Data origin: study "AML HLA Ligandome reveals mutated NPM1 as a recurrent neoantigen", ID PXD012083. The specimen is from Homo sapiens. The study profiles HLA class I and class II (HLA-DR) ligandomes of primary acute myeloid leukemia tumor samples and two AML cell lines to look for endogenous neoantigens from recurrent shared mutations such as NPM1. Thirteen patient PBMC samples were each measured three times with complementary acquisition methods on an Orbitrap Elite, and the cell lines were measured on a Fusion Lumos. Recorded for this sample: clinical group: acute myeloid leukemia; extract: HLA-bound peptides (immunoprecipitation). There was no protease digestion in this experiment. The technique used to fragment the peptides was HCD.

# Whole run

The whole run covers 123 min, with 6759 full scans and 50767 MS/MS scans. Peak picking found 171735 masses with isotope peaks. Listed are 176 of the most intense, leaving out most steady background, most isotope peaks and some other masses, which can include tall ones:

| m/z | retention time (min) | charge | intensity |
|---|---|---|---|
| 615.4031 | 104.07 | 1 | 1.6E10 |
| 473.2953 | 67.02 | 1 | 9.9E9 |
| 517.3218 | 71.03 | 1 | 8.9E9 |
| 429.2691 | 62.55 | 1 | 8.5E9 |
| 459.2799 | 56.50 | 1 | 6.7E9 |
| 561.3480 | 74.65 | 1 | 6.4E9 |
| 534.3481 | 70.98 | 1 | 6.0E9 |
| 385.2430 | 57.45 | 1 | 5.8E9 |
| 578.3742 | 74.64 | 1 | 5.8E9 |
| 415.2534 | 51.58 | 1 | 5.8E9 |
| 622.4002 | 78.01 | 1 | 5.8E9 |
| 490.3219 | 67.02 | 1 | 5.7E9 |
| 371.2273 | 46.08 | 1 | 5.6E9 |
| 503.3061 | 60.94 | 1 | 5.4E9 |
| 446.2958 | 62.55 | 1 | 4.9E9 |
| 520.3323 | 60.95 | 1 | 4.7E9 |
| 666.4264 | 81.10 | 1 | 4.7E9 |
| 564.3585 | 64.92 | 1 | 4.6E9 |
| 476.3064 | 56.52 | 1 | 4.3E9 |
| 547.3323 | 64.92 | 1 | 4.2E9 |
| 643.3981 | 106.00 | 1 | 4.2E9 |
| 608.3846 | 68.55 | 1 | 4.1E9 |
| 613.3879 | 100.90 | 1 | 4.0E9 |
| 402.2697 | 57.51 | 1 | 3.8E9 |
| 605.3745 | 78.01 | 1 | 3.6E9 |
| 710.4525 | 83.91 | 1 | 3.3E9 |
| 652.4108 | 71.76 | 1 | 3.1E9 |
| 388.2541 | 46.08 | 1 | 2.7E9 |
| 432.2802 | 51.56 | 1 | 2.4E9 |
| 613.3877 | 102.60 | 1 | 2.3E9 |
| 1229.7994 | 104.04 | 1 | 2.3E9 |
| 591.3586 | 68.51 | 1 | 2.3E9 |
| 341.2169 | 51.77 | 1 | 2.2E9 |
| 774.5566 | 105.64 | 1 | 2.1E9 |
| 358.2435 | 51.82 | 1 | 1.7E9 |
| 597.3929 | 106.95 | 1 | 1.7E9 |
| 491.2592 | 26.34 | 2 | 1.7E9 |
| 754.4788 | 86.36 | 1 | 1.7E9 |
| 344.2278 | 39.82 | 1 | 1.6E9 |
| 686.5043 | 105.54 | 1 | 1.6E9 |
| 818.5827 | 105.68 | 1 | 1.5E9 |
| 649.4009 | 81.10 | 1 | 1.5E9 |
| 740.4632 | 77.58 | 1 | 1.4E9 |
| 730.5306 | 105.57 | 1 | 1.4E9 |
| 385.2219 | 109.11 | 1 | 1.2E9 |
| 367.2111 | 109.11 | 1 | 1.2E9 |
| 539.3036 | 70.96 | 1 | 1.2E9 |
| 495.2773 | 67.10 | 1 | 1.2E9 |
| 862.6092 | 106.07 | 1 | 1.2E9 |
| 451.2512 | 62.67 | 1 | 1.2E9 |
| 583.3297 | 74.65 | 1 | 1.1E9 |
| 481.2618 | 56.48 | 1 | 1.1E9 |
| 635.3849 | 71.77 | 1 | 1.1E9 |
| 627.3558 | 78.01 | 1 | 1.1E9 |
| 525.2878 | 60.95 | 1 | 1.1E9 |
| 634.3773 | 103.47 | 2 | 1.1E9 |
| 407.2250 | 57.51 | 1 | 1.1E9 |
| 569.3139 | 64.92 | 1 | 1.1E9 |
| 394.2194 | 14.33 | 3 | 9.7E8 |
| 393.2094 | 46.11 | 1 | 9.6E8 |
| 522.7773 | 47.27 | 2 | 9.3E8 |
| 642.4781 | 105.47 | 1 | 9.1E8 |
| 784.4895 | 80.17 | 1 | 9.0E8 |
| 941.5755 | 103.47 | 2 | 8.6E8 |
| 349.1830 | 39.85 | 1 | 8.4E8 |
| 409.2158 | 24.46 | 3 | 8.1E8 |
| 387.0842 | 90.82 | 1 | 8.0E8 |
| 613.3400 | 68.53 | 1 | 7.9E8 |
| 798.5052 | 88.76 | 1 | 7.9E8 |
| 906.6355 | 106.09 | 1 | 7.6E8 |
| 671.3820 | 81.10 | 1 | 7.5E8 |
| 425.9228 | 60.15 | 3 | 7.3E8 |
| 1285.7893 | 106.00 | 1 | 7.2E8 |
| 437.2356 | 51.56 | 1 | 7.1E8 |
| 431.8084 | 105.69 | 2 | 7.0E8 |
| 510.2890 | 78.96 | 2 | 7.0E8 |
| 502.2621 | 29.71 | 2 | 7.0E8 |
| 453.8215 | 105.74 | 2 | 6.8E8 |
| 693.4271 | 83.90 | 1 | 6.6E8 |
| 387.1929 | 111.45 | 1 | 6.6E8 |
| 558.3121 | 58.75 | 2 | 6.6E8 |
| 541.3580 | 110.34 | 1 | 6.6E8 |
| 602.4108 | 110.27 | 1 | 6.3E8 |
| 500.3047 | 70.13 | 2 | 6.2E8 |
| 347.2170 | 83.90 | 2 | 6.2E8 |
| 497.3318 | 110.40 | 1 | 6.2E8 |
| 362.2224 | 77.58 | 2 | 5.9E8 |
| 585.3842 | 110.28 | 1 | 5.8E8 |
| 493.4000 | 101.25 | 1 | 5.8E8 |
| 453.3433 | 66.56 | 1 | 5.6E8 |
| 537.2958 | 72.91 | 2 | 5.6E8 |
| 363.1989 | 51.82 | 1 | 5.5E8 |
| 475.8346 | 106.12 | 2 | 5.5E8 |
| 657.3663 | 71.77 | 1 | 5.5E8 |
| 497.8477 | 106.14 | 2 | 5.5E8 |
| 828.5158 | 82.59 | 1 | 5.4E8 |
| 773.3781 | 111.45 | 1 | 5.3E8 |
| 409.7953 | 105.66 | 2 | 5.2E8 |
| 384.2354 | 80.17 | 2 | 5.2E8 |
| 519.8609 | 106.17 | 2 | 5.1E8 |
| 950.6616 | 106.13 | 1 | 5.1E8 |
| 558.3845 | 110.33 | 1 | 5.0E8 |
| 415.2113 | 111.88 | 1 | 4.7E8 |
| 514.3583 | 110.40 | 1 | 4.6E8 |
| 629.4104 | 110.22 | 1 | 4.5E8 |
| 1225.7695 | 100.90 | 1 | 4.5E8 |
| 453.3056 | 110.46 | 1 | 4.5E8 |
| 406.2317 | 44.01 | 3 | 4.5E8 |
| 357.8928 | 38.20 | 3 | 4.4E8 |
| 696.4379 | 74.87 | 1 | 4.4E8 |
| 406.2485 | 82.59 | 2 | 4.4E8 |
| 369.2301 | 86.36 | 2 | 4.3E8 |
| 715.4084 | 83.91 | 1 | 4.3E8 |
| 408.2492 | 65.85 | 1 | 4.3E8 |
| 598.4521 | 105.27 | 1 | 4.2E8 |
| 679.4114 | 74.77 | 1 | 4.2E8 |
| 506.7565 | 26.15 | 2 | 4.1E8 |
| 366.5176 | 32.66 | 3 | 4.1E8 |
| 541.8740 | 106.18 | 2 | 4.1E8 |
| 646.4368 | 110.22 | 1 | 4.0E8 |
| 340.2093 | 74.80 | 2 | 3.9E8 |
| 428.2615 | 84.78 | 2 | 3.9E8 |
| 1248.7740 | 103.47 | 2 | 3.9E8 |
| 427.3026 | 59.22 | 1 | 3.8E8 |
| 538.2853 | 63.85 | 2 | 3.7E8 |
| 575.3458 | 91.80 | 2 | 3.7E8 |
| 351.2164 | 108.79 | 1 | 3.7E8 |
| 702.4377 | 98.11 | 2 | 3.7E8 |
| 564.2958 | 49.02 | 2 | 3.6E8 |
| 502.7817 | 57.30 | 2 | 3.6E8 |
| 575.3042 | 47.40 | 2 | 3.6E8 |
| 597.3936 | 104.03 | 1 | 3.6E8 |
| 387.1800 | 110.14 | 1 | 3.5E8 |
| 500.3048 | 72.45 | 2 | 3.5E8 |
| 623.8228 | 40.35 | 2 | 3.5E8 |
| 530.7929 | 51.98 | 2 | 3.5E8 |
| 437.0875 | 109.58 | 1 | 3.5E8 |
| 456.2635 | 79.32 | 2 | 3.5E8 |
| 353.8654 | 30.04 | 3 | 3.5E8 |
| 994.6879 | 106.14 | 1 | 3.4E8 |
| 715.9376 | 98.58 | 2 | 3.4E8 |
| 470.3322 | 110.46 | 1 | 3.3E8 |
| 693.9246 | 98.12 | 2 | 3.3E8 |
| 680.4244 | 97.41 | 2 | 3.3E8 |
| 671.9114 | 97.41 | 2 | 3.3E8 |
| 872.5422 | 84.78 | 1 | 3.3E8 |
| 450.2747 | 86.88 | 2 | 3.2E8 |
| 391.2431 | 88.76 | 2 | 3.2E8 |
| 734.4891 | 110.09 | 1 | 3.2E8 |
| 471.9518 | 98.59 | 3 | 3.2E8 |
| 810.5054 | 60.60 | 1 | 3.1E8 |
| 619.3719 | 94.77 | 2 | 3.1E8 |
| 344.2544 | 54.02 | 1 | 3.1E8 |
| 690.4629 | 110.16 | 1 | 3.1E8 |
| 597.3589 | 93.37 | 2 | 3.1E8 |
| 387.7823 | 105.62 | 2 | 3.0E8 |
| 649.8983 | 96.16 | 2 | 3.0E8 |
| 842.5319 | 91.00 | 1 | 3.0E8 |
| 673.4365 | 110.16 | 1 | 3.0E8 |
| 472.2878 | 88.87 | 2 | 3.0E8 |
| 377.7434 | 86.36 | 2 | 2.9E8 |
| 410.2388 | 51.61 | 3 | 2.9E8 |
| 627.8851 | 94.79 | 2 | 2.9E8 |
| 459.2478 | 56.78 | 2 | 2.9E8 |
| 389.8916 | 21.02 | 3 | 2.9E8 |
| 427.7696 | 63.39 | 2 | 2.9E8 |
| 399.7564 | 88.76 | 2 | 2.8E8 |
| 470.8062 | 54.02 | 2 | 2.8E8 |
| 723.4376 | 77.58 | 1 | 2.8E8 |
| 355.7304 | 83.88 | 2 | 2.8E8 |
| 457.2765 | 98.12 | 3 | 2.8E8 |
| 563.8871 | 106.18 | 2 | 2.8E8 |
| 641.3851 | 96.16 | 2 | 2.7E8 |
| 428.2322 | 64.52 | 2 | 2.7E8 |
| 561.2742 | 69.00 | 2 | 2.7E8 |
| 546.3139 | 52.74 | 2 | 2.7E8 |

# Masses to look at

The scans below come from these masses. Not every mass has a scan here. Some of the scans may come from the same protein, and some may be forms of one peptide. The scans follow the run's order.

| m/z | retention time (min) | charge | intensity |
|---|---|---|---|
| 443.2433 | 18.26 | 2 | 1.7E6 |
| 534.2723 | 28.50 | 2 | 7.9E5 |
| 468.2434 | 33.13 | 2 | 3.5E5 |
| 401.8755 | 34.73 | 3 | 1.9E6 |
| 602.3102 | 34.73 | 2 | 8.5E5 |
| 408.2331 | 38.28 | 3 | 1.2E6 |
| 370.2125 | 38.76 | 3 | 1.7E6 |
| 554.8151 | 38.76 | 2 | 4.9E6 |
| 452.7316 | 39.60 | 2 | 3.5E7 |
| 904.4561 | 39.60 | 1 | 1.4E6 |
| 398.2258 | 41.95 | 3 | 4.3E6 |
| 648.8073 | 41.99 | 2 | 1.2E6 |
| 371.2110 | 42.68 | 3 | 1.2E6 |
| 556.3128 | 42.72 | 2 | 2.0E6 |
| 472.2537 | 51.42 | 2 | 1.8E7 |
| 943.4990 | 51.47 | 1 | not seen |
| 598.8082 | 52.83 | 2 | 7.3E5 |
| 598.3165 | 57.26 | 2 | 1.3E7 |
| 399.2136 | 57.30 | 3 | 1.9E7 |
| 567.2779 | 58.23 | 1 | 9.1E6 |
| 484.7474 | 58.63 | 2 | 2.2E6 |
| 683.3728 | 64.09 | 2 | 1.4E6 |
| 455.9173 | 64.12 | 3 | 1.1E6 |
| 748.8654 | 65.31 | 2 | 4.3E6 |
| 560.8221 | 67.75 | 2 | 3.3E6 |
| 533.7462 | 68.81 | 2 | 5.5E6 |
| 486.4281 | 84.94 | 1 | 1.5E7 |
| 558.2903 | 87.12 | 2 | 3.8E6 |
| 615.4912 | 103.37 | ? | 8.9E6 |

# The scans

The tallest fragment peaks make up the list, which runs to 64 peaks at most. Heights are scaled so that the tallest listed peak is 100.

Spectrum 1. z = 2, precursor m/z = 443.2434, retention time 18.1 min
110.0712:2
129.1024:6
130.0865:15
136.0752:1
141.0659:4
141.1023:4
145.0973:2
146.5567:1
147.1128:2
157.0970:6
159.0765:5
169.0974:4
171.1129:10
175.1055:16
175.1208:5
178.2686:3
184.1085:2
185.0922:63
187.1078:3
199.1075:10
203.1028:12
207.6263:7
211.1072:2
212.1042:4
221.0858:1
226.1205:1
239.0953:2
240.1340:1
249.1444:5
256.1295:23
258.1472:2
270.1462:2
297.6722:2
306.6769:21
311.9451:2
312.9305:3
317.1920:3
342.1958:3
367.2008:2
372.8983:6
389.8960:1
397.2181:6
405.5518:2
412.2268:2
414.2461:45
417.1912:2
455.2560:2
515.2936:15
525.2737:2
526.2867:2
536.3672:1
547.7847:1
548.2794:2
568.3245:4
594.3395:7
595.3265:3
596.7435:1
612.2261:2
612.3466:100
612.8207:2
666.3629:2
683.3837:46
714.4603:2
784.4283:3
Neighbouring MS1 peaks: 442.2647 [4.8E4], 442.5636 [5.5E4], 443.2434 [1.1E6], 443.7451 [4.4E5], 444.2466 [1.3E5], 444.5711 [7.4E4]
Ion assignments: y1+ +R 175.12, y3+ +AA 317.19, y4+ +P 414.25, y4++ 207.63, y5+ +T 515.29, y5++ 258.15, y6+ +P 612.35, y6++ 306.68, y7+ +A 683.38, y7++ 342.20, y8+ +T 784.43, b2+ +TT 203.10, y4-NH3+ 397.22, y5-H2O++ 249.14, y6-H2O+ 594.34, y6-H2O++ 297.67, y7-NH3+ 666.36, b2-H2O+ 185.09, b3-H2O+ 256.13, a2+ 175.11, AP-CO internal 141.10, AP internal 169.10, PT-CO internal 171.11, PT internal 199.11, PAA internal 240.13, TAP internal 270.15, APTP internal 367.20
Top hit: TTAPTPAAR
ID confidence: secure, 99%
Protein: E3 ubiquitin-protein ligase HUWE1 (HUWE1, Q7Z6Z7)

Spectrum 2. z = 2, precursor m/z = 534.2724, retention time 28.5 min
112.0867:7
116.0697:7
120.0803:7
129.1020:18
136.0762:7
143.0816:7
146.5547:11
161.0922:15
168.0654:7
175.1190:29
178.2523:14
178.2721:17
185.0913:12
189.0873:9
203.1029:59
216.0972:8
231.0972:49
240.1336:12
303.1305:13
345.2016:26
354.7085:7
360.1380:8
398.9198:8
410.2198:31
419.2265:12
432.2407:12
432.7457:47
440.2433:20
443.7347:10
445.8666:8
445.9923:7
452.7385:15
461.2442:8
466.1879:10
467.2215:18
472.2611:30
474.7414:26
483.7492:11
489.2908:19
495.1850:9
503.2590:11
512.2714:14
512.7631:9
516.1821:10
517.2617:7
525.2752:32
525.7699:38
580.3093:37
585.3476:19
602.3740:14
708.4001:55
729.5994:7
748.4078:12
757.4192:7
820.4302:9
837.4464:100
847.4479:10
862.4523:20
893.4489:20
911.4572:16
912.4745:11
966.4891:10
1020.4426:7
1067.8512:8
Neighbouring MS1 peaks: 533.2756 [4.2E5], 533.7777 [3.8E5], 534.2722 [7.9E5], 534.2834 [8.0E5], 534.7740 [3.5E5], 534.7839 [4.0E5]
Ion assignments: y3+ +REY 467.22, y4+ +I 580.31, y5+ +K 708.40, y5++ 354.71, y6+ +E 837.45, y6++ 419.23, y7+ +E 966.49, y7++ 483.75, b2+ +TE 231.10, b3+ +E 360.14, b6+ +KIR 757.42, b7++ +E 443.73, y6-H2O++ 410.22, y7-H2O++ 474.74, a2+ 203.10, immonium R-NH3 112.09, immonium Y 136.08
Top hit: TEEKIREY
ID confidence: secure, 99%
Protein: Heterogeneous nuclear ribonucleoprotein A/B (HNRNPAB, Q99729)

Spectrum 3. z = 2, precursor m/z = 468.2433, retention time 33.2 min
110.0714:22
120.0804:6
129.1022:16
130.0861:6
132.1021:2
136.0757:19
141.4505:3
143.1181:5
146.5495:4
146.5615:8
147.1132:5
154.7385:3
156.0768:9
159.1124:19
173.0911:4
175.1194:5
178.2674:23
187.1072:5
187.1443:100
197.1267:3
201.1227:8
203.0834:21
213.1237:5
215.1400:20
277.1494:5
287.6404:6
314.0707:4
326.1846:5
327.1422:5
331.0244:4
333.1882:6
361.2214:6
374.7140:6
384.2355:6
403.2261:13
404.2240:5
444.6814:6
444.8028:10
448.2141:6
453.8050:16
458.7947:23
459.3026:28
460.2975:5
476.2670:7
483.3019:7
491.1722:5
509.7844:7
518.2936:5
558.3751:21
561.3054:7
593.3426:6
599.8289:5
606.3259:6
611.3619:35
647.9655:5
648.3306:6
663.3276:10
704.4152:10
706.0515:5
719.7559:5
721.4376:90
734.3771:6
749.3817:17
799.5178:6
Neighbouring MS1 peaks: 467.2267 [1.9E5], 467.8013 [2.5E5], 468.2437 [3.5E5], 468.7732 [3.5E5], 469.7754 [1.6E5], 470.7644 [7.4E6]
Ion assignments: y1+ +R 175.12, y3+ +GT 333.19, y4+ +D 448.21, y5+ +L 561.31, y6+ +S 648.33, y7+ +T 749.38, b2+ +SV 187.11, a2+ 159.11
Top hit: SVTSLDGTR
ID confidence: probable, 90%
Protein: Protein NDRG1 (NDRG1, Q92597)

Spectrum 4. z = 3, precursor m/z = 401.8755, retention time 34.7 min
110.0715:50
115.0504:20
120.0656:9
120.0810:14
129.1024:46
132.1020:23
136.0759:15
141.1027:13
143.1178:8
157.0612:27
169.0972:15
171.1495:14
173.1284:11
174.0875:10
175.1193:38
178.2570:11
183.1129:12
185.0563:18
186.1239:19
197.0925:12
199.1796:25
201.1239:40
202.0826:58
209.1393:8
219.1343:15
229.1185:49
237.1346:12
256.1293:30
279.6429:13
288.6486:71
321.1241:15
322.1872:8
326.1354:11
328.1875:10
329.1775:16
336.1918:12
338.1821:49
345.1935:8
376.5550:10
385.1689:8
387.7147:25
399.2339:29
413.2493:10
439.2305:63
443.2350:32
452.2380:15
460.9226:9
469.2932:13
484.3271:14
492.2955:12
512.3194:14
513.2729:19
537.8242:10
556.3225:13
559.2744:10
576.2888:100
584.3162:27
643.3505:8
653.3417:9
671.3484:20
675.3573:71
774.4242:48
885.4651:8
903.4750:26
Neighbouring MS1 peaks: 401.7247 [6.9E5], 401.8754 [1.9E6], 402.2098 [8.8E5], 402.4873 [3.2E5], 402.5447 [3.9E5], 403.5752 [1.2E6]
Ion assignments: y1+ +R 175.12, y2+ +Y 338.18, y3+ +T 439.23, y4+ +H 576.29, y4++ 288.65, y5+ +V 675.36, y6+ +V 774.42, y6++ 387.71, y7+ +E 903.48, y7++ 452.24, b2+ +SN 202.08, y4-H2O++ 279.64, y5-H2O++ 329.18, y7-H2O+ 885.47, y7-H2O++ 443.24, b2-NH3+ 185.06, a2+ 174.09, VE-CO internal 201.12, VH-CO internal 209.14, VE internal 229.12, VH internal 237.13, VEV internal 328.19, immonium H 110.07, immonium Y 136.08
Top hit: SNVEVVHTYR
ID confidence: secure, 99%
Protein: Protein NDRG1 (NDRG1, Q92597)

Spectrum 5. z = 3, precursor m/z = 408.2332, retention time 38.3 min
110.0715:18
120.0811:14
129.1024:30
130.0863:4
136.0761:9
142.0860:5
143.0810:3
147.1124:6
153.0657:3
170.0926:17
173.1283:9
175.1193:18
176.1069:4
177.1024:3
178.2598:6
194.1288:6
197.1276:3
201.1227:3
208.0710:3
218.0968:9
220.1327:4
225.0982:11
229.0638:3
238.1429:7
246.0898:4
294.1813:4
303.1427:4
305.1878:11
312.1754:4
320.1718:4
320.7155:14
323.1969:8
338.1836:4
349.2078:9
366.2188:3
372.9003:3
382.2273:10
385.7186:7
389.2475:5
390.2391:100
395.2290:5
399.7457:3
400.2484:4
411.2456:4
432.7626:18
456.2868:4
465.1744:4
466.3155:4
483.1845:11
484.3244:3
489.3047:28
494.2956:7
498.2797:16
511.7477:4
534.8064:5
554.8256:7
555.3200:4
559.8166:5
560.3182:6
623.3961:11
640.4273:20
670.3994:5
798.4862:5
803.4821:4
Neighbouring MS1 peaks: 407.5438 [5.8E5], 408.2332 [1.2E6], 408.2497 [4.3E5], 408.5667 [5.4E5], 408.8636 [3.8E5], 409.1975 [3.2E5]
Ion assignments: y1+ +R 175.12, y5+ 640.43, y5++ 320.72, y6++ +H 389.25, y7++ +S 432.76, y8++ +L 489.30, y9++ +M 554.83, b2+ +NM 246.09, y5-NH3+ 623.40, b2-NH3+ 229.06, a2+ 218.10, LSH-H2O internal 320.17, LSH internal 338.18, PVIR internal 466.32, immonium H 110.07
Top hit: NMLSHPVIRR
ID confidence: secure, 99%
Protein: E3 ubiquitin-protein ligase HUWE1 (HUWE1, Q7Z6Z7)

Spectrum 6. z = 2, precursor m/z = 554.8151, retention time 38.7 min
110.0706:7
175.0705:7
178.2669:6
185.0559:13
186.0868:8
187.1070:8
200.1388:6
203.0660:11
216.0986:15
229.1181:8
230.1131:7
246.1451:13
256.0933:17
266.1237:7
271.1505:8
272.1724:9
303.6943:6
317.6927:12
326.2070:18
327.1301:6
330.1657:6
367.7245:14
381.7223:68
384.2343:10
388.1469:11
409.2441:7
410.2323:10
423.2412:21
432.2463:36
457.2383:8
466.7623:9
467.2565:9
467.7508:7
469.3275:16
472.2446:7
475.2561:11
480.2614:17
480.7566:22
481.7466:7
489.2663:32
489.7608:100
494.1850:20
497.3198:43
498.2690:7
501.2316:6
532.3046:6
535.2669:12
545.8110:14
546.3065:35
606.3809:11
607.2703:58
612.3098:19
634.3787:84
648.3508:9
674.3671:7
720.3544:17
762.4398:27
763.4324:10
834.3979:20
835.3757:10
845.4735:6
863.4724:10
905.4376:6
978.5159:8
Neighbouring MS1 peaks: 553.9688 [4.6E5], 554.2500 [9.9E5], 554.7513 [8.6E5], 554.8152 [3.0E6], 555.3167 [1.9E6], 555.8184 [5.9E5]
Ion assignments: y2+ +NL 246.15, y4+ +QT 475.26, y5+ +H 612.31, b2+ +NR 271.15, b3+ +L 384.23, b4+ +I 497.32, b5+ +H 634.38, b5++ 317.69, b6+ +Q 762.44, b6++ 381.72, b7++ +T 432.25, b8++ +N 489.27, y2-NH3+ 229.12, y3-NH3+ 330.17, y4-H2O+ 457.24, b7-H2O+ 845.47, b7-H2O++ 423.24, b8-H2O++ 480.26, b8-NH3++ 480.76, a4+ 469.33, a5+ 606.38, prec-H2O++ 545.81, prec-NH3++ 546.31, TN internal 216.10, QT internal 230.11, HQ internal 266.12, immonium H 110.07
Top hit: NRLIHQTNL
ID confidence: secure, 99%
Protein: Programmed cell death protein 10 (PDCD10, Q9BUL8)

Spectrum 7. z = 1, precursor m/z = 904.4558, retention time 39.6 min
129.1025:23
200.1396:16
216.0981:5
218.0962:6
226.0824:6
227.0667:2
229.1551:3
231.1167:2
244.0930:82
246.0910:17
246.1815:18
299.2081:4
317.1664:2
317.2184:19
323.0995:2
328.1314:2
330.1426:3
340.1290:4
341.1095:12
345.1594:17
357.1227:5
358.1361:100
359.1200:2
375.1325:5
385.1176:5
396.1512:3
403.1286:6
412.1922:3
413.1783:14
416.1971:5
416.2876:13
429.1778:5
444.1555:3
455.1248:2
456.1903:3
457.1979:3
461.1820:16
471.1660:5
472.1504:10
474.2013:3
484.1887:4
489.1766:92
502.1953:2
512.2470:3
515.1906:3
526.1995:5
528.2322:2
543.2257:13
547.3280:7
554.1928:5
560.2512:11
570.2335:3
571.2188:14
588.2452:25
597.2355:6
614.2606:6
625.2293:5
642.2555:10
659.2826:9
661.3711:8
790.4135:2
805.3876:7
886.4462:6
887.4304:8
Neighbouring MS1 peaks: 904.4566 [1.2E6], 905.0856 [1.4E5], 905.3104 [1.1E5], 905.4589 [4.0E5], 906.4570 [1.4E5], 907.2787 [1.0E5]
Ion assignments: y2+ +KV 246.18, y3+ +A 317.22, y4+ +V 416.29, y5+ +M 547.33, y6+ +N 661.37, y7+ +E 790.41, b2+ +NE 244.09, b3+ +N 358.14, b4+ +M 489.18, b5+ +V 588.25, b6+ +A 659.28, y3-H2O+ 299.21, b4-H2O+ 471.17, b4-NH3+ 472.15, b5-H2O+ 570.23, b5-NH3+ 571.22, b6-NH3+ 642.26, a2+ 216.10, a3+ 330.14, a4+ 461.18, a5+ 560.25, prec-H2O+ 886.45, prec-NH3+ 887.43, AK internal 200.14, NM-CO internal 218.10, MV internal 231.12, NM internal 246.09, NMV internal 345.16, ENM-H2O internal 357.12, ENM internal 375.13, NMVA internal 416.20, ENMV internal 474.20
Top hit: NENMVAKV
ID confidence: secure, 99%
Protein: Large ribosomal subunit protein uL1 (RPL10A, P62906)

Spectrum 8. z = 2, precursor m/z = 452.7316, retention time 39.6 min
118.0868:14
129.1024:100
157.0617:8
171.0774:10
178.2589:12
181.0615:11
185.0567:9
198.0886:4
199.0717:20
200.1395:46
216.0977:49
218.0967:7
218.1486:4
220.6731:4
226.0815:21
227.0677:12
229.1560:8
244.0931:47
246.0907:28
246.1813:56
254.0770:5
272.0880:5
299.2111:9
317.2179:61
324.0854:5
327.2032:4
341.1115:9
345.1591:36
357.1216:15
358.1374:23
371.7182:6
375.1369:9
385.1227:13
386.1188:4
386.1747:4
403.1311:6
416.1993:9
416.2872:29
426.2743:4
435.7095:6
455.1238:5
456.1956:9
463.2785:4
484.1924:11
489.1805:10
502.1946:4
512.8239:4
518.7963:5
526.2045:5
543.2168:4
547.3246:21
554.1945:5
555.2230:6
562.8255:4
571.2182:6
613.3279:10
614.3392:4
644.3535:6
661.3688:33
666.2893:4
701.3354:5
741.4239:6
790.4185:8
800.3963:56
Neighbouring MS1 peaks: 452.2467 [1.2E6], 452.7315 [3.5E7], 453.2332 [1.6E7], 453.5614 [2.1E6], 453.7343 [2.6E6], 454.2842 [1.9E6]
The same neutral mass as scan 7, in a different charge state and at about the same time. The peaks in common include scan 7's b3+, b4+, y2+, y3+, y4+, y5+, y6+ and y7+.
Ion assignments: y1+ +V 118.09, y2+ +K 246.18, y3+ +A 317.22, y4+ +V 416.29, y5+ +M 547.32, y6+ +N 661.37, y7+ +E 790.42, b2+ +NE 244.09, b3+ +N 358.14, b4+ +M 489.18, y2-NH3+ 229.16, y6-NH3+ 644.35, b2-H2O+ 226.08, b2-NH3+ 227.07, b3-NH3+ 341.11, b5-NH3+ 571.22, a2+ 216.10, AK internal 200.14, NM-CO internal 218.10, NM internal 246.09, NMV internal 345.16, ENM-H2O internal 357.12, ENM internal 375.14, NMVA internal 416.20
Top hit: NENMVAKV
ID confidence: secure, 99%
Protein: Large ribosomal subunit protein uL1 (RPL10A, P62906)

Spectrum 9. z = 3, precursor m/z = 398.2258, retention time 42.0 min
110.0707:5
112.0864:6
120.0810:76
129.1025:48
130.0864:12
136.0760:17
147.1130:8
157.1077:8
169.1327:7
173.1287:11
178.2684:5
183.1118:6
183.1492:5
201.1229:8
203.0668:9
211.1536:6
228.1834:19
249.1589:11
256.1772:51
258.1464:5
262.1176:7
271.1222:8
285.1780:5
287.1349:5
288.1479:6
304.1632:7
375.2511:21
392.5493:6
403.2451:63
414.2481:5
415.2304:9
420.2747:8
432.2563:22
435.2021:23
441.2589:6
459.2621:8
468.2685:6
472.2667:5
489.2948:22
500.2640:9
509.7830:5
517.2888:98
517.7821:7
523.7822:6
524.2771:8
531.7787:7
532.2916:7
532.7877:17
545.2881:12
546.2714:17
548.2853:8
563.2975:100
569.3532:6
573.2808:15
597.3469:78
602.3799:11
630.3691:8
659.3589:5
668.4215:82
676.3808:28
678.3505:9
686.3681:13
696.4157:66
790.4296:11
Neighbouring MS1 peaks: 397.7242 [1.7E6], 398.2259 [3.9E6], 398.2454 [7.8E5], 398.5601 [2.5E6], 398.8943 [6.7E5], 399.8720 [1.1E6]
Ion assignments: y1+ +K 147.11, y3+ +RE 432.26, y4+ +M 563.30, y5+ +I 676.38, y6+ +N 790.43, b2+ +RV 256.18, b3+ +F 403.25, b4+ +N 517.29, b5+ +I 630.37, b7++ +MR 459.26, b8++ +E 523.78, y1-H2O+ 129.10, y1-NH3+ 130.09, y2-H2O+ 258.15, y3-H2O+ 414.25, y3-NH3+ 415.23, y4-H2O+ 545.29, y4-NH3+ 546.27, y5-NH3+ 659.36, y8-H2O++ 509.78, b2-NH3++ 120.08, b4-NH3+ 500.26, a2+ 228.18, a3+ 375.25, a4+ 489.29, a5+ 602.38, prec-NH3+++ 392.55, FN internal 262.12, MR internal 288.15, immonium R-NH3 112.09
Top hit: RVFNIMREK
ID confidence: secure, 99%
Protein: Eukaryotic translation initiation factor 2 subunit 2 (EIF2S2, P20042)

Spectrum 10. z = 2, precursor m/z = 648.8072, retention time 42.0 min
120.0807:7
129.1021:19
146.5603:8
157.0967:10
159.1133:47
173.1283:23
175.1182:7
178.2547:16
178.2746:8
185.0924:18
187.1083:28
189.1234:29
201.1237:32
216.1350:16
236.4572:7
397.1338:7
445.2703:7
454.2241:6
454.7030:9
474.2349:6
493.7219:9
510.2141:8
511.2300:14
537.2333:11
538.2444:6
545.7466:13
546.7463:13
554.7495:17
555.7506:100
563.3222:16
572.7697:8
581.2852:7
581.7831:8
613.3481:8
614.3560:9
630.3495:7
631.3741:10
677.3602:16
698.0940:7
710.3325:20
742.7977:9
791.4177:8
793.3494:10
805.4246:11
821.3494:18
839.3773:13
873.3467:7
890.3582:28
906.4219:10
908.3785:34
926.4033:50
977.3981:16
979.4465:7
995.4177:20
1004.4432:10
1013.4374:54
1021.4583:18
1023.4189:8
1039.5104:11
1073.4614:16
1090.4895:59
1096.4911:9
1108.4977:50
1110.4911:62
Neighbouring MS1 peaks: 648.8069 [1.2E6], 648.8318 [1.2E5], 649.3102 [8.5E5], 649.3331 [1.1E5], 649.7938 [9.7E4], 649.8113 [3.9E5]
Ion assignments: y2+ +VA 189.12, y10+ 1096.49, b2+ +LS 201.12, b5+ +SKF 563.32, b6+ +N 677.36, b7+ +N 791.42, b8+ +D 906.42, b9+ +D 1021.46, b9++ 511.23, b10+ +S 1108.50, b10++ 554.75, b9-NH3+ 1004.44, b10-H2O+ 1090.49, b10-H2O++ 545.75, a2+ 173.13, immonium F 120.08
Top hit: LSSKFNNDDSVA
ID confidence: secure, 99%
Protein: V-type proton ATPase 116 kDa subunit a 2 (ATP6V0A2, Q9Y487)

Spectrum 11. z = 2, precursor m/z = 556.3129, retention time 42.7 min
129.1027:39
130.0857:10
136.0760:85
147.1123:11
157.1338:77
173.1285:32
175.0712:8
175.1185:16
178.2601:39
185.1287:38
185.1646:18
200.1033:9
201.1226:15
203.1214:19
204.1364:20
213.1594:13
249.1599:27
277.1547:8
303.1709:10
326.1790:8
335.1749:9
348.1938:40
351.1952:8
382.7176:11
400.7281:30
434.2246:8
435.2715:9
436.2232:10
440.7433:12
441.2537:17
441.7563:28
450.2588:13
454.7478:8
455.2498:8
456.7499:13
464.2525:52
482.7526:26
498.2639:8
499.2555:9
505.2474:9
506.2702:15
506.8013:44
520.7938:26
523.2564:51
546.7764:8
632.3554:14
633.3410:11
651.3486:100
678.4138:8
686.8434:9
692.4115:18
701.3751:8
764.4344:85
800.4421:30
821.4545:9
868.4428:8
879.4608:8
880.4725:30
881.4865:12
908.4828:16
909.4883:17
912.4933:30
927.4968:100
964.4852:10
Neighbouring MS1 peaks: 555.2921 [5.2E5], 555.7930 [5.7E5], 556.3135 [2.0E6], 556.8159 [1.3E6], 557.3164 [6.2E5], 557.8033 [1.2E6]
Ion assignments: y1+ +K 147.11, y2+ +G 204.14, y3+ +M 335.17, y4+ +T 436.22, y5+ +S 523.26, y6+ +K 651.35, y6++ 326.18, y7+ +I 764.43, y7++ 382.72, y8+ +Y 927.50, y8++ 464.25, y9++ +L 520.79, b2+ +AL 185.13, b3+ +Y 348.19, b8+ 908.48, b8++ 454.75, y1-H2O+ 129.10, y1-NH3+ 130.09, y5-H2O+ 505.25, y6-H2O+ 633.34, y8-H2O+ 909.49, y8-H2O++ 455.25, a2+ 157.13, LY-CO internal 249.16, LY internal 277.15, immonium Y 136.08
Top hit: ALYIKSTMGK
ID confidence: secure, 99%
Protein: Large ribosomal subunit protein uL1 (RPL10A, P62906)

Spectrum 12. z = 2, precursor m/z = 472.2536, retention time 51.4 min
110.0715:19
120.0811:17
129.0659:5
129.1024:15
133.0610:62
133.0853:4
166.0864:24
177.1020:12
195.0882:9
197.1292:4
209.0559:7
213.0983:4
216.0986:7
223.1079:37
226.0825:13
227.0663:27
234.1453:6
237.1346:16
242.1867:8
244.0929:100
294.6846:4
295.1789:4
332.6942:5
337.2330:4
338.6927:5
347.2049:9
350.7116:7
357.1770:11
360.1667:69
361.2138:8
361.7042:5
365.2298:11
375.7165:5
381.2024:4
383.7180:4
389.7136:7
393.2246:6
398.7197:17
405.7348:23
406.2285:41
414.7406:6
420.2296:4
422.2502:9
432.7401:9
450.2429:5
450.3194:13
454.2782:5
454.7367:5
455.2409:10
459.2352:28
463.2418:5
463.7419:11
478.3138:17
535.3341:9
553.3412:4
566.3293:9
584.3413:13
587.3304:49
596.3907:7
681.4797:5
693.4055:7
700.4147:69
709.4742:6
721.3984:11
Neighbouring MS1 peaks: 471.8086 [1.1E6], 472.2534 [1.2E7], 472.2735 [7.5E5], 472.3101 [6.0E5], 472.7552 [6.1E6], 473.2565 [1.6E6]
Ion assignments: y1+ +F 166.09, y2+ +G 223.11, y3+ +H 360.17, y4+ +V 459.24, y5+ +K 587.33, y6+ +L 700.41, y6++ 350.71, y7++ +Q 414.74, b2+ +DQ 244.09, b3+ +L 357.18, b5+ +KV 584.34, b6+ +H 721.40, b7++ +G 389.71, y7-NH3++ 406.23, b2-H2O+ 226.08, b2-NH3+ 227.07, b5-H2O+ 566.33, b7-NH3++ 381.20, a2+ 216.10, a6+ 693.41, prec-NH3++ 463.74, HG internal 195.09, VH internal 237.13, LK internal 242.19, KVH internal 365.23, KVHG internal 422.25, LKVH internal 478.31, immonium H 110.07, immonium F 120.08
Top hit: DQLKVHGF
ID confidence: secure, 99%
Protein: Eukaryotic translation initiation factor 1 (EIF1, P41567)

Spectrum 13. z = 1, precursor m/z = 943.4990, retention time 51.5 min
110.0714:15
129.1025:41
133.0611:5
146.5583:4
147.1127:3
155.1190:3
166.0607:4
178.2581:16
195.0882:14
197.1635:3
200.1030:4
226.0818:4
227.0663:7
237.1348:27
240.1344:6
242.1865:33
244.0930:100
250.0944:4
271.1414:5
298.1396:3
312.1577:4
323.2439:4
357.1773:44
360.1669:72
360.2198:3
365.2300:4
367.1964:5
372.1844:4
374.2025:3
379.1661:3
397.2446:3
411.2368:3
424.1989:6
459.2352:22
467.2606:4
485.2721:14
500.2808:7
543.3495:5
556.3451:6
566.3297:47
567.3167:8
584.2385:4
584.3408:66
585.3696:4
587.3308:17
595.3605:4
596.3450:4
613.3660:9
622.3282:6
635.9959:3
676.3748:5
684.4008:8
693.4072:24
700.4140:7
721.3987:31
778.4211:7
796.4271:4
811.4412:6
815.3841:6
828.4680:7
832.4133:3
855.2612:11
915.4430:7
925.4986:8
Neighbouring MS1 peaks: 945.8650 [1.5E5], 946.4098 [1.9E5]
Same neutral mass as scan 12, in a different charge state and at about the same time. Shared peaks include scan 12's b2+, b3+, b5+, b6+, y3+, y4+, y5+ and y6+.
Ion assignments: y3+ +HGF 360.17, y4+ +V 459.24, y5+ +K 587.33, y6+ +L 700.41, y7+ +Q 828.47, b2+ +DQ 244.09, b3+ +L 357.18, b4+ +K 485.27, b5+ +V 584.34, b6+ +H 721.40, b7+ +G 778.42, y7-NH3+ 811.44, b4-H2O+ 467.26, b5-H2O+ 566.33, b5-NH3+ 567.32, a5+ 556.35, a6+ 693.41, HG internal 195.09, VH internal 237.13, LK internal 242.19, KVH internal 365.23, immonium H 110.07
Top hit: DQLKVHGF
ID confidence: secure, 99%
Protein: Eukaryotic translation initiation factor 1 (EIF1, P41567)

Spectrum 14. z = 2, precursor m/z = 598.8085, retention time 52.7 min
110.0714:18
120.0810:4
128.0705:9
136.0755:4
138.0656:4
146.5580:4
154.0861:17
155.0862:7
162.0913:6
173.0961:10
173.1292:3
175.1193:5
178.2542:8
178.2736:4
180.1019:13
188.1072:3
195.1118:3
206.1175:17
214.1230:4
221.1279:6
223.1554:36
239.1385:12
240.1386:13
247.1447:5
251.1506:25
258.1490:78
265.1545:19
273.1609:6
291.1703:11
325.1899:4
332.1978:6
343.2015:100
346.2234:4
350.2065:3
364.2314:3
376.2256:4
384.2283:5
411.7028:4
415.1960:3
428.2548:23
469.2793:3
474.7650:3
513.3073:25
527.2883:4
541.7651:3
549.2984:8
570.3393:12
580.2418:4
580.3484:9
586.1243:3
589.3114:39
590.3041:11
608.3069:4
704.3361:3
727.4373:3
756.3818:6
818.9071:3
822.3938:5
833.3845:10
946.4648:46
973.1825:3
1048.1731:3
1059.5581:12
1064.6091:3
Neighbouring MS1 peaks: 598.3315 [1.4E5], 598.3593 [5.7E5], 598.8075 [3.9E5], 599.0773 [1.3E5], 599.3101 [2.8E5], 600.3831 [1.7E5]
Ion assignments: y1+ +R 175.12, y5+ 589.31, y6+ +D 704.34, y7+ +E 833.38, y8+ +I 946.46, y9+ +I 1059.56, b2+ +HI 251.15, b3+ +I 364.23, b5+ +ED 608.31, b3-H2O+ 346.22, a2+ 223.16, prec-NH3++ 590.30, immonium H 110.07
Top hit: HIIEDPCTLR
ID confidence: secure, 99%
Protein: E3 ubiquitin-protein ligase HUWE1 (HUWE1, Q7Z6Z7)

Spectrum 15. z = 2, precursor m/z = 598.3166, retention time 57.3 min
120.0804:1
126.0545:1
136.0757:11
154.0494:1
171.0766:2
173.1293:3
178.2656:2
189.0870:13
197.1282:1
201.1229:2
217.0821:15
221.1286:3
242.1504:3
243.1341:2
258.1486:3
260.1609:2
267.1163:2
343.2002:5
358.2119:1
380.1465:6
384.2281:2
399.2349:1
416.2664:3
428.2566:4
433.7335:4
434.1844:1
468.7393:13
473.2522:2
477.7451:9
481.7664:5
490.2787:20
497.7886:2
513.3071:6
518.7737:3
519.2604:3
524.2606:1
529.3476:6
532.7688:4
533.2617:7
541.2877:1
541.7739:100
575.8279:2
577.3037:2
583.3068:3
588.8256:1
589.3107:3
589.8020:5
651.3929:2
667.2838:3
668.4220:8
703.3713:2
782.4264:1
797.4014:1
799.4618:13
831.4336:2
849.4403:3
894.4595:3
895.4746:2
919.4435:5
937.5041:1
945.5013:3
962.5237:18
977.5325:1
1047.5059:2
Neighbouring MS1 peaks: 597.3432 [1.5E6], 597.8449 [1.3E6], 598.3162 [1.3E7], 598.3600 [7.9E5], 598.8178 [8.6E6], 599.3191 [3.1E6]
Ion assignments: y2+ +QL 260.16, y3+ +R 416.27, y4+ +L 529.35, y7++ +YMR 490.28, b2+ +SE 217.08, b3+ +Y 380.15, b5+ +MR 667.28, b7++ +LR 468.74, b8++ +Q 532.77, y2-H2O+ 242.15, y2-NH3+ 243.13, y3-NH3+ 399.23, y5-NH3+ 668.42, y6-NH3+ 799.46, y7-NH3+ 962.52, y7-NH3++ 481.77, b7-NH3+ 919.44, b8-NH3+ 1047.51, b8-NH3++ 524.26, a2+ 189.09, prec-H2O++ 589.31, prec-NH3++ 589.80, immonium Y 136.08
Top hit: SEYMRLRQL
ID confidence: secure, 99%
Protein: Histone-lysine N-methyltransferase EZH2 (EZH2, Q15910) (or a close relative)

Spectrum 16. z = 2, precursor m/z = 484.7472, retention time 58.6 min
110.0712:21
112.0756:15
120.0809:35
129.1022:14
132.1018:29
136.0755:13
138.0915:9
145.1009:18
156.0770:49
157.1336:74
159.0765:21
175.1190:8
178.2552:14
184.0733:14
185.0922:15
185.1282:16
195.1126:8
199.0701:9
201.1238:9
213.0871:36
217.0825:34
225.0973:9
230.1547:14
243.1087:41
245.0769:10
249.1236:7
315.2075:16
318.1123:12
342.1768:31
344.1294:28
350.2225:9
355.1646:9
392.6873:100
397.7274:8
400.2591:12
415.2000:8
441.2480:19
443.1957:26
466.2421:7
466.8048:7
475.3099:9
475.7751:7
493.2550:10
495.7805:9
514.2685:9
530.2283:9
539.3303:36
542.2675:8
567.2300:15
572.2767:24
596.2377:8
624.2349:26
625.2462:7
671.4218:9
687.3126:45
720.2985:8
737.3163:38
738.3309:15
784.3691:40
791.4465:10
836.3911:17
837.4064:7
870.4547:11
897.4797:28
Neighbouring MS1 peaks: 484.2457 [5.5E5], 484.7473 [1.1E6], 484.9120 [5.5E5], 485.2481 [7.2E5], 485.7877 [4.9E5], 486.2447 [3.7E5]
Ion assignments: y1+ +H 156.08, y2+ +S 243.11, y3+ +V 342.18, y4+ +V 441.25, y6+ +DM 687.31, y7+ +P 784.37, y7++ 392.69, b2+ +AL 185.13, y2-H2O+ 225.10, a2+ 157.13, PDM internal 344.13, PDMV internal 443.20, PDMVV internal 542.27, immonium H 110.07
Top hit: ALPDMVVSH
ID confidence: secure, 99%
Protein: Protein NDRG1 (NDRG1, Q92597)

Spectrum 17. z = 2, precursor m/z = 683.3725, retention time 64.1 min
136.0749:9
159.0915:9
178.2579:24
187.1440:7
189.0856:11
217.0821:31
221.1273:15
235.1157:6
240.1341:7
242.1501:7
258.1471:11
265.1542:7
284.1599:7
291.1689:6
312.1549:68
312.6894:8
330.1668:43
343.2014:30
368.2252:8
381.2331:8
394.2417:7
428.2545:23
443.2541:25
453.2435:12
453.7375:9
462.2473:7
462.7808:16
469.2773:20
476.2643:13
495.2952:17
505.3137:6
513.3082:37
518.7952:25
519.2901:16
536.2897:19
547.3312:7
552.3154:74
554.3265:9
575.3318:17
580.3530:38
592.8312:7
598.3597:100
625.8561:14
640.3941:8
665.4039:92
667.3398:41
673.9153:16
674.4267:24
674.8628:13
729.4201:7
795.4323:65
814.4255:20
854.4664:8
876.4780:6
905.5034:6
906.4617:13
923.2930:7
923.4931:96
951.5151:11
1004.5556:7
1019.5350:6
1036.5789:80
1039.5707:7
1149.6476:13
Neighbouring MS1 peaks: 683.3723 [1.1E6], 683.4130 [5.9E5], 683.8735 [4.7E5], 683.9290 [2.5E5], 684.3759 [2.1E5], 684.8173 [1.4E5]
Ion assignments: y4+ 552.32, y5+ +D 667.34, y6+ +K 795.43, y7+ +Q 923.49, y7++ 462.25, y8+ +L 1036.58, y8++ 518.80, y9+ +I 1149.65, y9++ 575.33, y10++ +T 625.86, b2+ +DT 217.08, b3+ +I 330.17, b4+ +L 443.25, b7+ +QKD 814.43, b9++ +TR 536.29, b10++ +L 592.83, y7-NH3+ 906.46, y7-H2O++ 453.24, y7-NH3++ 453.74, y8-NH3+ 1019.54, b3-H2O+ 312.15, a2+ 189.09, prec-NH3++ 674.86, LQ internal 242.15, immonium Y 136.07
Top hit: DTILQKDTRLY
ID confidence: secure, 99%
Protein: Eukaryotic translation initiation factor 2 subunit 2 (EIF2S2, P20042)

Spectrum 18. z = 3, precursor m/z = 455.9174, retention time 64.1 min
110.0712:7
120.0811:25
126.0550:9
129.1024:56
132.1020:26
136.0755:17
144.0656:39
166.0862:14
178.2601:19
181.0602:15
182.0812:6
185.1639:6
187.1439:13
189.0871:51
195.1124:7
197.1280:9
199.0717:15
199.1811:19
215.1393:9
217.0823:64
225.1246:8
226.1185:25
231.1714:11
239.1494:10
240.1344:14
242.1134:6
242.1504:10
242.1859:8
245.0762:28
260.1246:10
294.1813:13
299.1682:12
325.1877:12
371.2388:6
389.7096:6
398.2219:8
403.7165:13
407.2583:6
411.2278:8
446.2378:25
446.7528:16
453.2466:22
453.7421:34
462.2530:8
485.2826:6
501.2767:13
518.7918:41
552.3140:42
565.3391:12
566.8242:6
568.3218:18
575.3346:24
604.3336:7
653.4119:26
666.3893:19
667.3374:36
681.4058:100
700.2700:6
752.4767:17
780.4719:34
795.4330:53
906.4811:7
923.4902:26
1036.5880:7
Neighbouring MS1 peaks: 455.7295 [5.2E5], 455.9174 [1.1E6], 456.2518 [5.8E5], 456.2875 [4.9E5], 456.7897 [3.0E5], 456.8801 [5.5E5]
Same neutral mass as scan 17, in a different charge state and at about the same time. The peaks in common include that scan's y4+, y5+, y6+, y7+, y7++, y8+, y8++ and y9++.
Ion assignments: y1+ +Y 182.08, y4+ +TRL 552.31, y5+ +D 667.34, y6+ +K 795.43, y6++ 398.22, y7+ +Q 923.49, y7++ 462.25, y8+ +L 1036.59, y8++ 518.79, y9++ +I 575.33, b2+ +DT 217.08, y6-NH3++ 389.71, y7-NH3+ 906.48, y7-H2O++ 453.25, y7-NH3++ 453.74, y9-NH3++ 566.82, b2-H2O+ 199.07, a2+ 189.09, TI-CO internal 187.14, TI-H2O internal 197.13, TI internal 215.14, LQ internal 242.15, TRL internal 371.24, KDTR internal 501.28, immonium Y 136.08
Top hit: DTILQKDTRLY
ID confidence: secure, 99%
Protein: Eukaryotic translation initiation factor 2 subunit 2 (EIF2S2, P20042)

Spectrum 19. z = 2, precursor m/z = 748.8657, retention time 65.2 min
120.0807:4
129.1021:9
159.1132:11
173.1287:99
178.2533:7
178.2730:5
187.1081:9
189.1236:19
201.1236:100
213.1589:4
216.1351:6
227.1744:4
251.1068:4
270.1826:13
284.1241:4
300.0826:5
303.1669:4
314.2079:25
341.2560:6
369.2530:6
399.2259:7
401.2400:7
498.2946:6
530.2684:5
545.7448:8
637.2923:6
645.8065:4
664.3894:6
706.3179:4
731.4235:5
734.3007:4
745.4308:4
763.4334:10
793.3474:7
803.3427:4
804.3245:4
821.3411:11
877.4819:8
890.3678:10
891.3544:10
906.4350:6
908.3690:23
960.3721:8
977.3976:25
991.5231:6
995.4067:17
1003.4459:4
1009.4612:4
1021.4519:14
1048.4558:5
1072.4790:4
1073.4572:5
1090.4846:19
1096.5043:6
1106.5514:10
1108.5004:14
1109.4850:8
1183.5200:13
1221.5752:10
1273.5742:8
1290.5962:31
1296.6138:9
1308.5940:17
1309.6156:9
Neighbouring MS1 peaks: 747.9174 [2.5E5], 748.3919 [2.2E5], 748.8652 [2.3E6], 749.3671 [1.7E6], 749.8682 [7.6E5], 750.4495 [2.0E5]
Relative to scan 10, this peptide measures about 200.12 Da heavier. Recurring here: that scan's y2+ and y10+. Shifted by that mass: that scan's b2+ to 401.24 (b4+ here), b5+ to 763.43 (b7+ here), b6+ to 877.48 (b8+ here), b7+ to 991.52 (b9+ here), b8+ to 1106.55 (b10+ here).
Ion assignments: y2+ +VA 189.12, y7+ 734.30, y9+ +KF 1009.46, y10+ +S 1096.50, y11+ +S 1183.52, y12+ +L 1296.61, b2+ +SL 201.12, b3+ +L 314.21, b4+ +S 401.24, b7+ +SKF 763.43, b8+ +N 877.48, b9+ +N 991.52, b10+ +D 1106.55, b11+ +D 1221.58, b12+ +S 1308.59, b7-H2O+ 745.43, b12-H2O+ 1290.60, b12-H2O++ 645.81, a2+ 173.13, SV-CO internal 159.11, SV internal 187.11, SK internal 216.14, LL internal 227.17, SSK internal 303.17, immonium F 120.08
Top hit: SLLSSKFNNDDSVA
ID confidence: secure, 99%
Protein: V-type proton ATPase 116 kDa subunit a 2 (ATP6V0A2, Q9Y487)

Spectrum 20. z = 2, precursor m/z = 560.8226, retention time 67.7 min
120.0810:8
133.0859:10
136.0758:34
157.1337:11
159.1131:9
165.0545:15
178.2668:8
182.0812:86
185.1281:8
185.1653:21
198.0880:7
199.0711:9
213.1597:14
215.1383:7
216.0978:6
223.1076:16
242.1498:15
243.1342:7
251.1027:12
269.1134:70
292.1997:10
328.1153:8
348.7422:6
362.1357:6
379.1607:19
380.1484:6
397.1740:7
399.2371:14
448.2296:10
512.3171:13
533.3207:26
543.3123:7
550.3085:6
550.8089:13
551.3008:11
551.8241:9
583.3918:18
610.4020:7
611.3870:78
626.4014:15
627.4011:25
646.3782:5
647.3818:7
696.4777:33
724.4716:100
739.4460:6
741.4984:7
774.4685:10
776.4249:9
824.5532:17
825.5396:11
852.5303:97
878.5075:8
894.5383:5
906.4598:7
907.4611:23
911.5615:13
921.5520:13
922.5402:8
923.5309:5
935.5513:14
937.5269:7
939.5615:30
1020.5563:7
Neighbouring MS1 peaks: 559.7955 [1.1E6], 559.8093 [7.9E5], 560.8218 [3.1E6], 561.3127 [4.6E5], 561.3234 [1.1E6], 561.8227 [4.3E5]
Ion assignments: y1+ +Y 182.08, y2+ +S 269.11, y3+ +Q 397.17, y7+ 878.51, b2+ +IE 243.13, b3+ +R 399.24, b4+ +L 512.32, b5+ +V 611.39, b6+ +I 724.47, b7+ +Q 852.53, b8+ +S 939.56, y2-H2O+ 251.10, y3-H2O+ 379.16, y3-NH3+ 380.15, b8-H2O+ 921.55, b8-NH3+ 922.54, a2+ 215.14, a5+ 583.39, a6+ 696.48, a8+ 911.56, LV-CO internal 185.17, QS-H2O internal 198.09, LV internal 213.16, QS internal 216.10, IQ internal 242.15, immonium Y 136.08
Top hit: IERLVIQSY
ID confidence: secure, 99%
Protein: Intraflagellar transport protein 25 homolog (IFT25, Q9Y547)

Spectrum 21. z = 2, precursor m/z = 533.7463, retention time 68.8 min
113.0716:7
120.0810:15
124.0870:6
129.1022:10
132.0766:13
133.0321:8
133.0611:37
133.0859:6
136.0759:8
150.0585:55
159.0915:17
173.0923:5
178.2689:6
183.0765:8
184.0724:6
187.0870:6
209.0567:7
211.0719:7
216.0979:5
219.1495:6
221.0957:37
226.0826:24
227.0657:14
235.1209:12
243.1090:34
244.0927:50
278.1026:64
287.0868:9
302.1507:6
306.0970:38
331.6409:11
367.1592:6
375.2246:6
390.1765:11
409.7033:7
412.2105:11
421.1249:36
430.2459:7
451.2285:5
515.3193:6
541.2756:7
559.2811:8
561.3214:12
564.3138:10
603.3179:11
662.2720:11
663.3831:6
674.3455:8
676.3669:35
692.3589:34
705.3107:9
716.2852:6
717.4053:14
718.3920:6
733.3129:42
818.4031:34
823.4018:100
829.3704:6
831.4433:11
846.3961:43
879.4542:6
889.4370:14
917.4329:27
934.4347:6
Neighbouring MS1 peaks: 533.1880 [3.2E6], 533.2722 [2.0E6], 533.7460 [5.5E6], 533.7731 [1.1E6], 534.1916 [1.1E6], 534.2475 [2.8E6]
Ion assignments: y1+ +M 150.06, y2+ +A 221.10, y5+ +RAI 561.32, y6+ +M 692.36, y7+ +M 823.40, b2+ +DQ 244.09, b5+ +MMR 662.27, b5++ 331.64, b6+ +A 733.31, b6++ 367.16, b7+ +I 846.40, b8+ +A 917.43, y8-NH3+ 934.43, b2-H2O+ 226.08, b2-NH3+ 227.07, b6-NH3+ 716.29, b7-NH3+ 829.37, a2+ 216.10, a7+ 818.40, a8+ 889.44
Top hit: DQMMRAIAM
ID confidence: secure, 99%
Protein: E3 ubiquitin-protein ligase HUWE1 (HUWE1, Q7Z6Z7)

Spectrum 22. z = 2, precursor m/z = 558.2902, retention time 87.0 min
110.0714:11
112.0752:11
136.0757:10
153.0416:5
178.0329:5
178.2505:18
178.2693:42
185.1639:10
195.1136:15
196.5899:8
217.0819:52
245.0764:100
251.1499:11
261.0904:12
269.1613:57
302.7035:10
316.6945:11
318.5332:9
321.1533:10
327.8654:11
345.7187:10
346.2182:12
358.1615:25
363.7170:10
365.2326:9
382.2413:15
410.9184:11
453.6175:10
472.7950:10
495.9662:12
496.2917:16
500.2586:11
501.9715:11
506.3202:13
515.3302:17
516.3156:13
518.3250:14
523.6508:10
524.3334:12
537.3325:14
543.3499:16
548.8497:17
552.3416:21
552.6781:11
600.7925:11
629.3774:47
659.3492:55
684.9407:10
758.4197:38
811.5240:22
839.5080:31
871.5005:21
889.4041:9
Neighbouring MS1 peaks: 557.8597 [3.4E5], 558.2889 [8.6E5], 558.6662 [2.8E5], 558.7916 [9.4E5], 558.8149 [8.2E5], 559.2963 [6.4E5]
Ion assignments: y2+ +HL 269.16, y3+ +I 382.24, y4+ +N 496.29, y5+ +Y 659.35, y6+ +V 758.42, y7+ +L 871.50, b2+ +DE 245.08, b3+ +L 358.16, y2-H2O+ 251.15, a2+ 217.08, immonium H 110.07, immonium Y 136.08
Top hit: DELVYNIHL
ID confidence: secure, 99%
Protein: Large ribosomal subunit protein uL1 (RPL10A, P62906)

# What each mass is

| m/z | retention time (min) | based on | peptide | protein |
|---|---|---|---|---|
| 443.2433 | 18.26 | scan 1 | TTAPTPAAR | HUWE1 |
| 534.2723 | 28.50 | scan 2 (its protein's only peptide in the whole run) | TEEKIREY | HNRNPAB (rests on one peptide) |
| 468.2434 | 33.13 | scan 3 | SVTSLDGTR | NDRG1 |
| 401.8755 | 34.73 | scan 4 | SNVEVVHTYR | NDRG1 |
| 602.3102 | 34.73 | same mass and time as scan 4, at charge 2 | SNVEVVHTYR | NDRG1 |
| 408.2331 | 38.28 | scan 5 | NMLSHPVIRR | HUWE1 |
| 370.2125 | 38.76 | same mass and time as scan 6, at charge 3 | NRLIHQTNL | PDCD10 |
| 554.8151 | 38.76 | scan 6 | NRLIHQTNL | PDCD10 |
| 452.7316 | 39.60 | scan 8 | NENMVAKV | RPL10A |
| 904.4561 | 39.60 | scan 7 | NENMVAKV | RPL10A |
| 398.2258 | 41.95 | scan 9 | RVFNIMREK | EIF2S2 |
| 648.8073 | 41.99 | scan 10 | LSSKFNNDDSVA | ATP6V0A2 |
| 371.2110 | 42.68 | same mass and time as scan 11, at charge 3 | ALYIKSTMGK | RPL10A |
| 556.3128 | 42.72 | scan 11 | ALYIKSTMGK | RPL10A |
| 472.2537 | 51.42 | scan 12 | DQLKVHGF | EIF1 |
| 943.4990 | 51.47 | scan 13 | DQLKVHGF | EIF1 |
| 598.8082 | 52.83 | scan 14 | HIIEDPCTLR | HUWE1 |
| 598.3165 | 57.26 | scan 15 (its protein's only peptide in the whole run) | SEYMRLRQL | EZH2 (or a close relative) (rests on one peptide) |
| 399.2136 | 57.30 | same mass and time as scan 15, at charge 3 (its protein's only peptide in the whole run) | SEYMRLRQL | EZH2 (or a close relative) (rests on one peptide) |
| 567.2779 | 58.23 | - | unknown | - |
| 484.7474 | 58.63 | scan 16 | ALPDMVVSH | NDRG1 |
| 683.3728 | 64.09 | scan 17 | DTILQKDTRLY | EIF2S2 |
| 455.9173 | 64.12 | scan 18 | DTILQKDTRLY | EIF2S2 |
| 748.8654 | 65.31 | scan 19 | SLLSSKFNNDDSVA | ATP6V0A2 |
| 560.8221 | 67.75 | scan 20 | IERLVIQSY | IFT25 |
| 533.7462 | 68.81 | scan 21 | DQMMRAIAM | HUWE1 |
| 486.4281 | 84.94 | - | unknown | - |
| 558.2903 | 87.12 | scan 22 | DELVYNIHL | RPL10A |
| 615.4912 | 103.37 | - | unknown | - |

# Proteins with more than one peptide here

- Scans 1, 5, 14 and 21: 4 peptides of E3 ubiquitin-protein ligase HUWE1 (HUWE1, Q7Z6Z7). These scans cover residues 1091-1099, 1373-1381, 1826-1835 and 3436-3445 of its 4374 residues.
- Scans 3, 4 and 16: 3 peptides of Protein NDRG1 (NDRG1, Q92597). These scans cover residues 186-194, 203-212 and 333-341 of its 394 residues.
- Scans 7, 8, 11 and 22: 3 peptides of Large ribosomal subunit protein uL1 (RPL10A, P62906). These scans cover residues 141-148, 177-185 and 203-212 of its 217 residues.
- Scans 9, 17 and 18: 2 peptides of Eukaryotic translation initiation factor 2 subunit 2 (EIF2S2, P20042). These scans cover residues 182-190 and 288-298 of its 333 residues.
- Scans 10 and 19: 2 peptides of V-type proton ATPase 116 kDa subunit a 2 (ATP6V0A2, Q9Y487). These scans cover residues 843-856 of its 856 residues.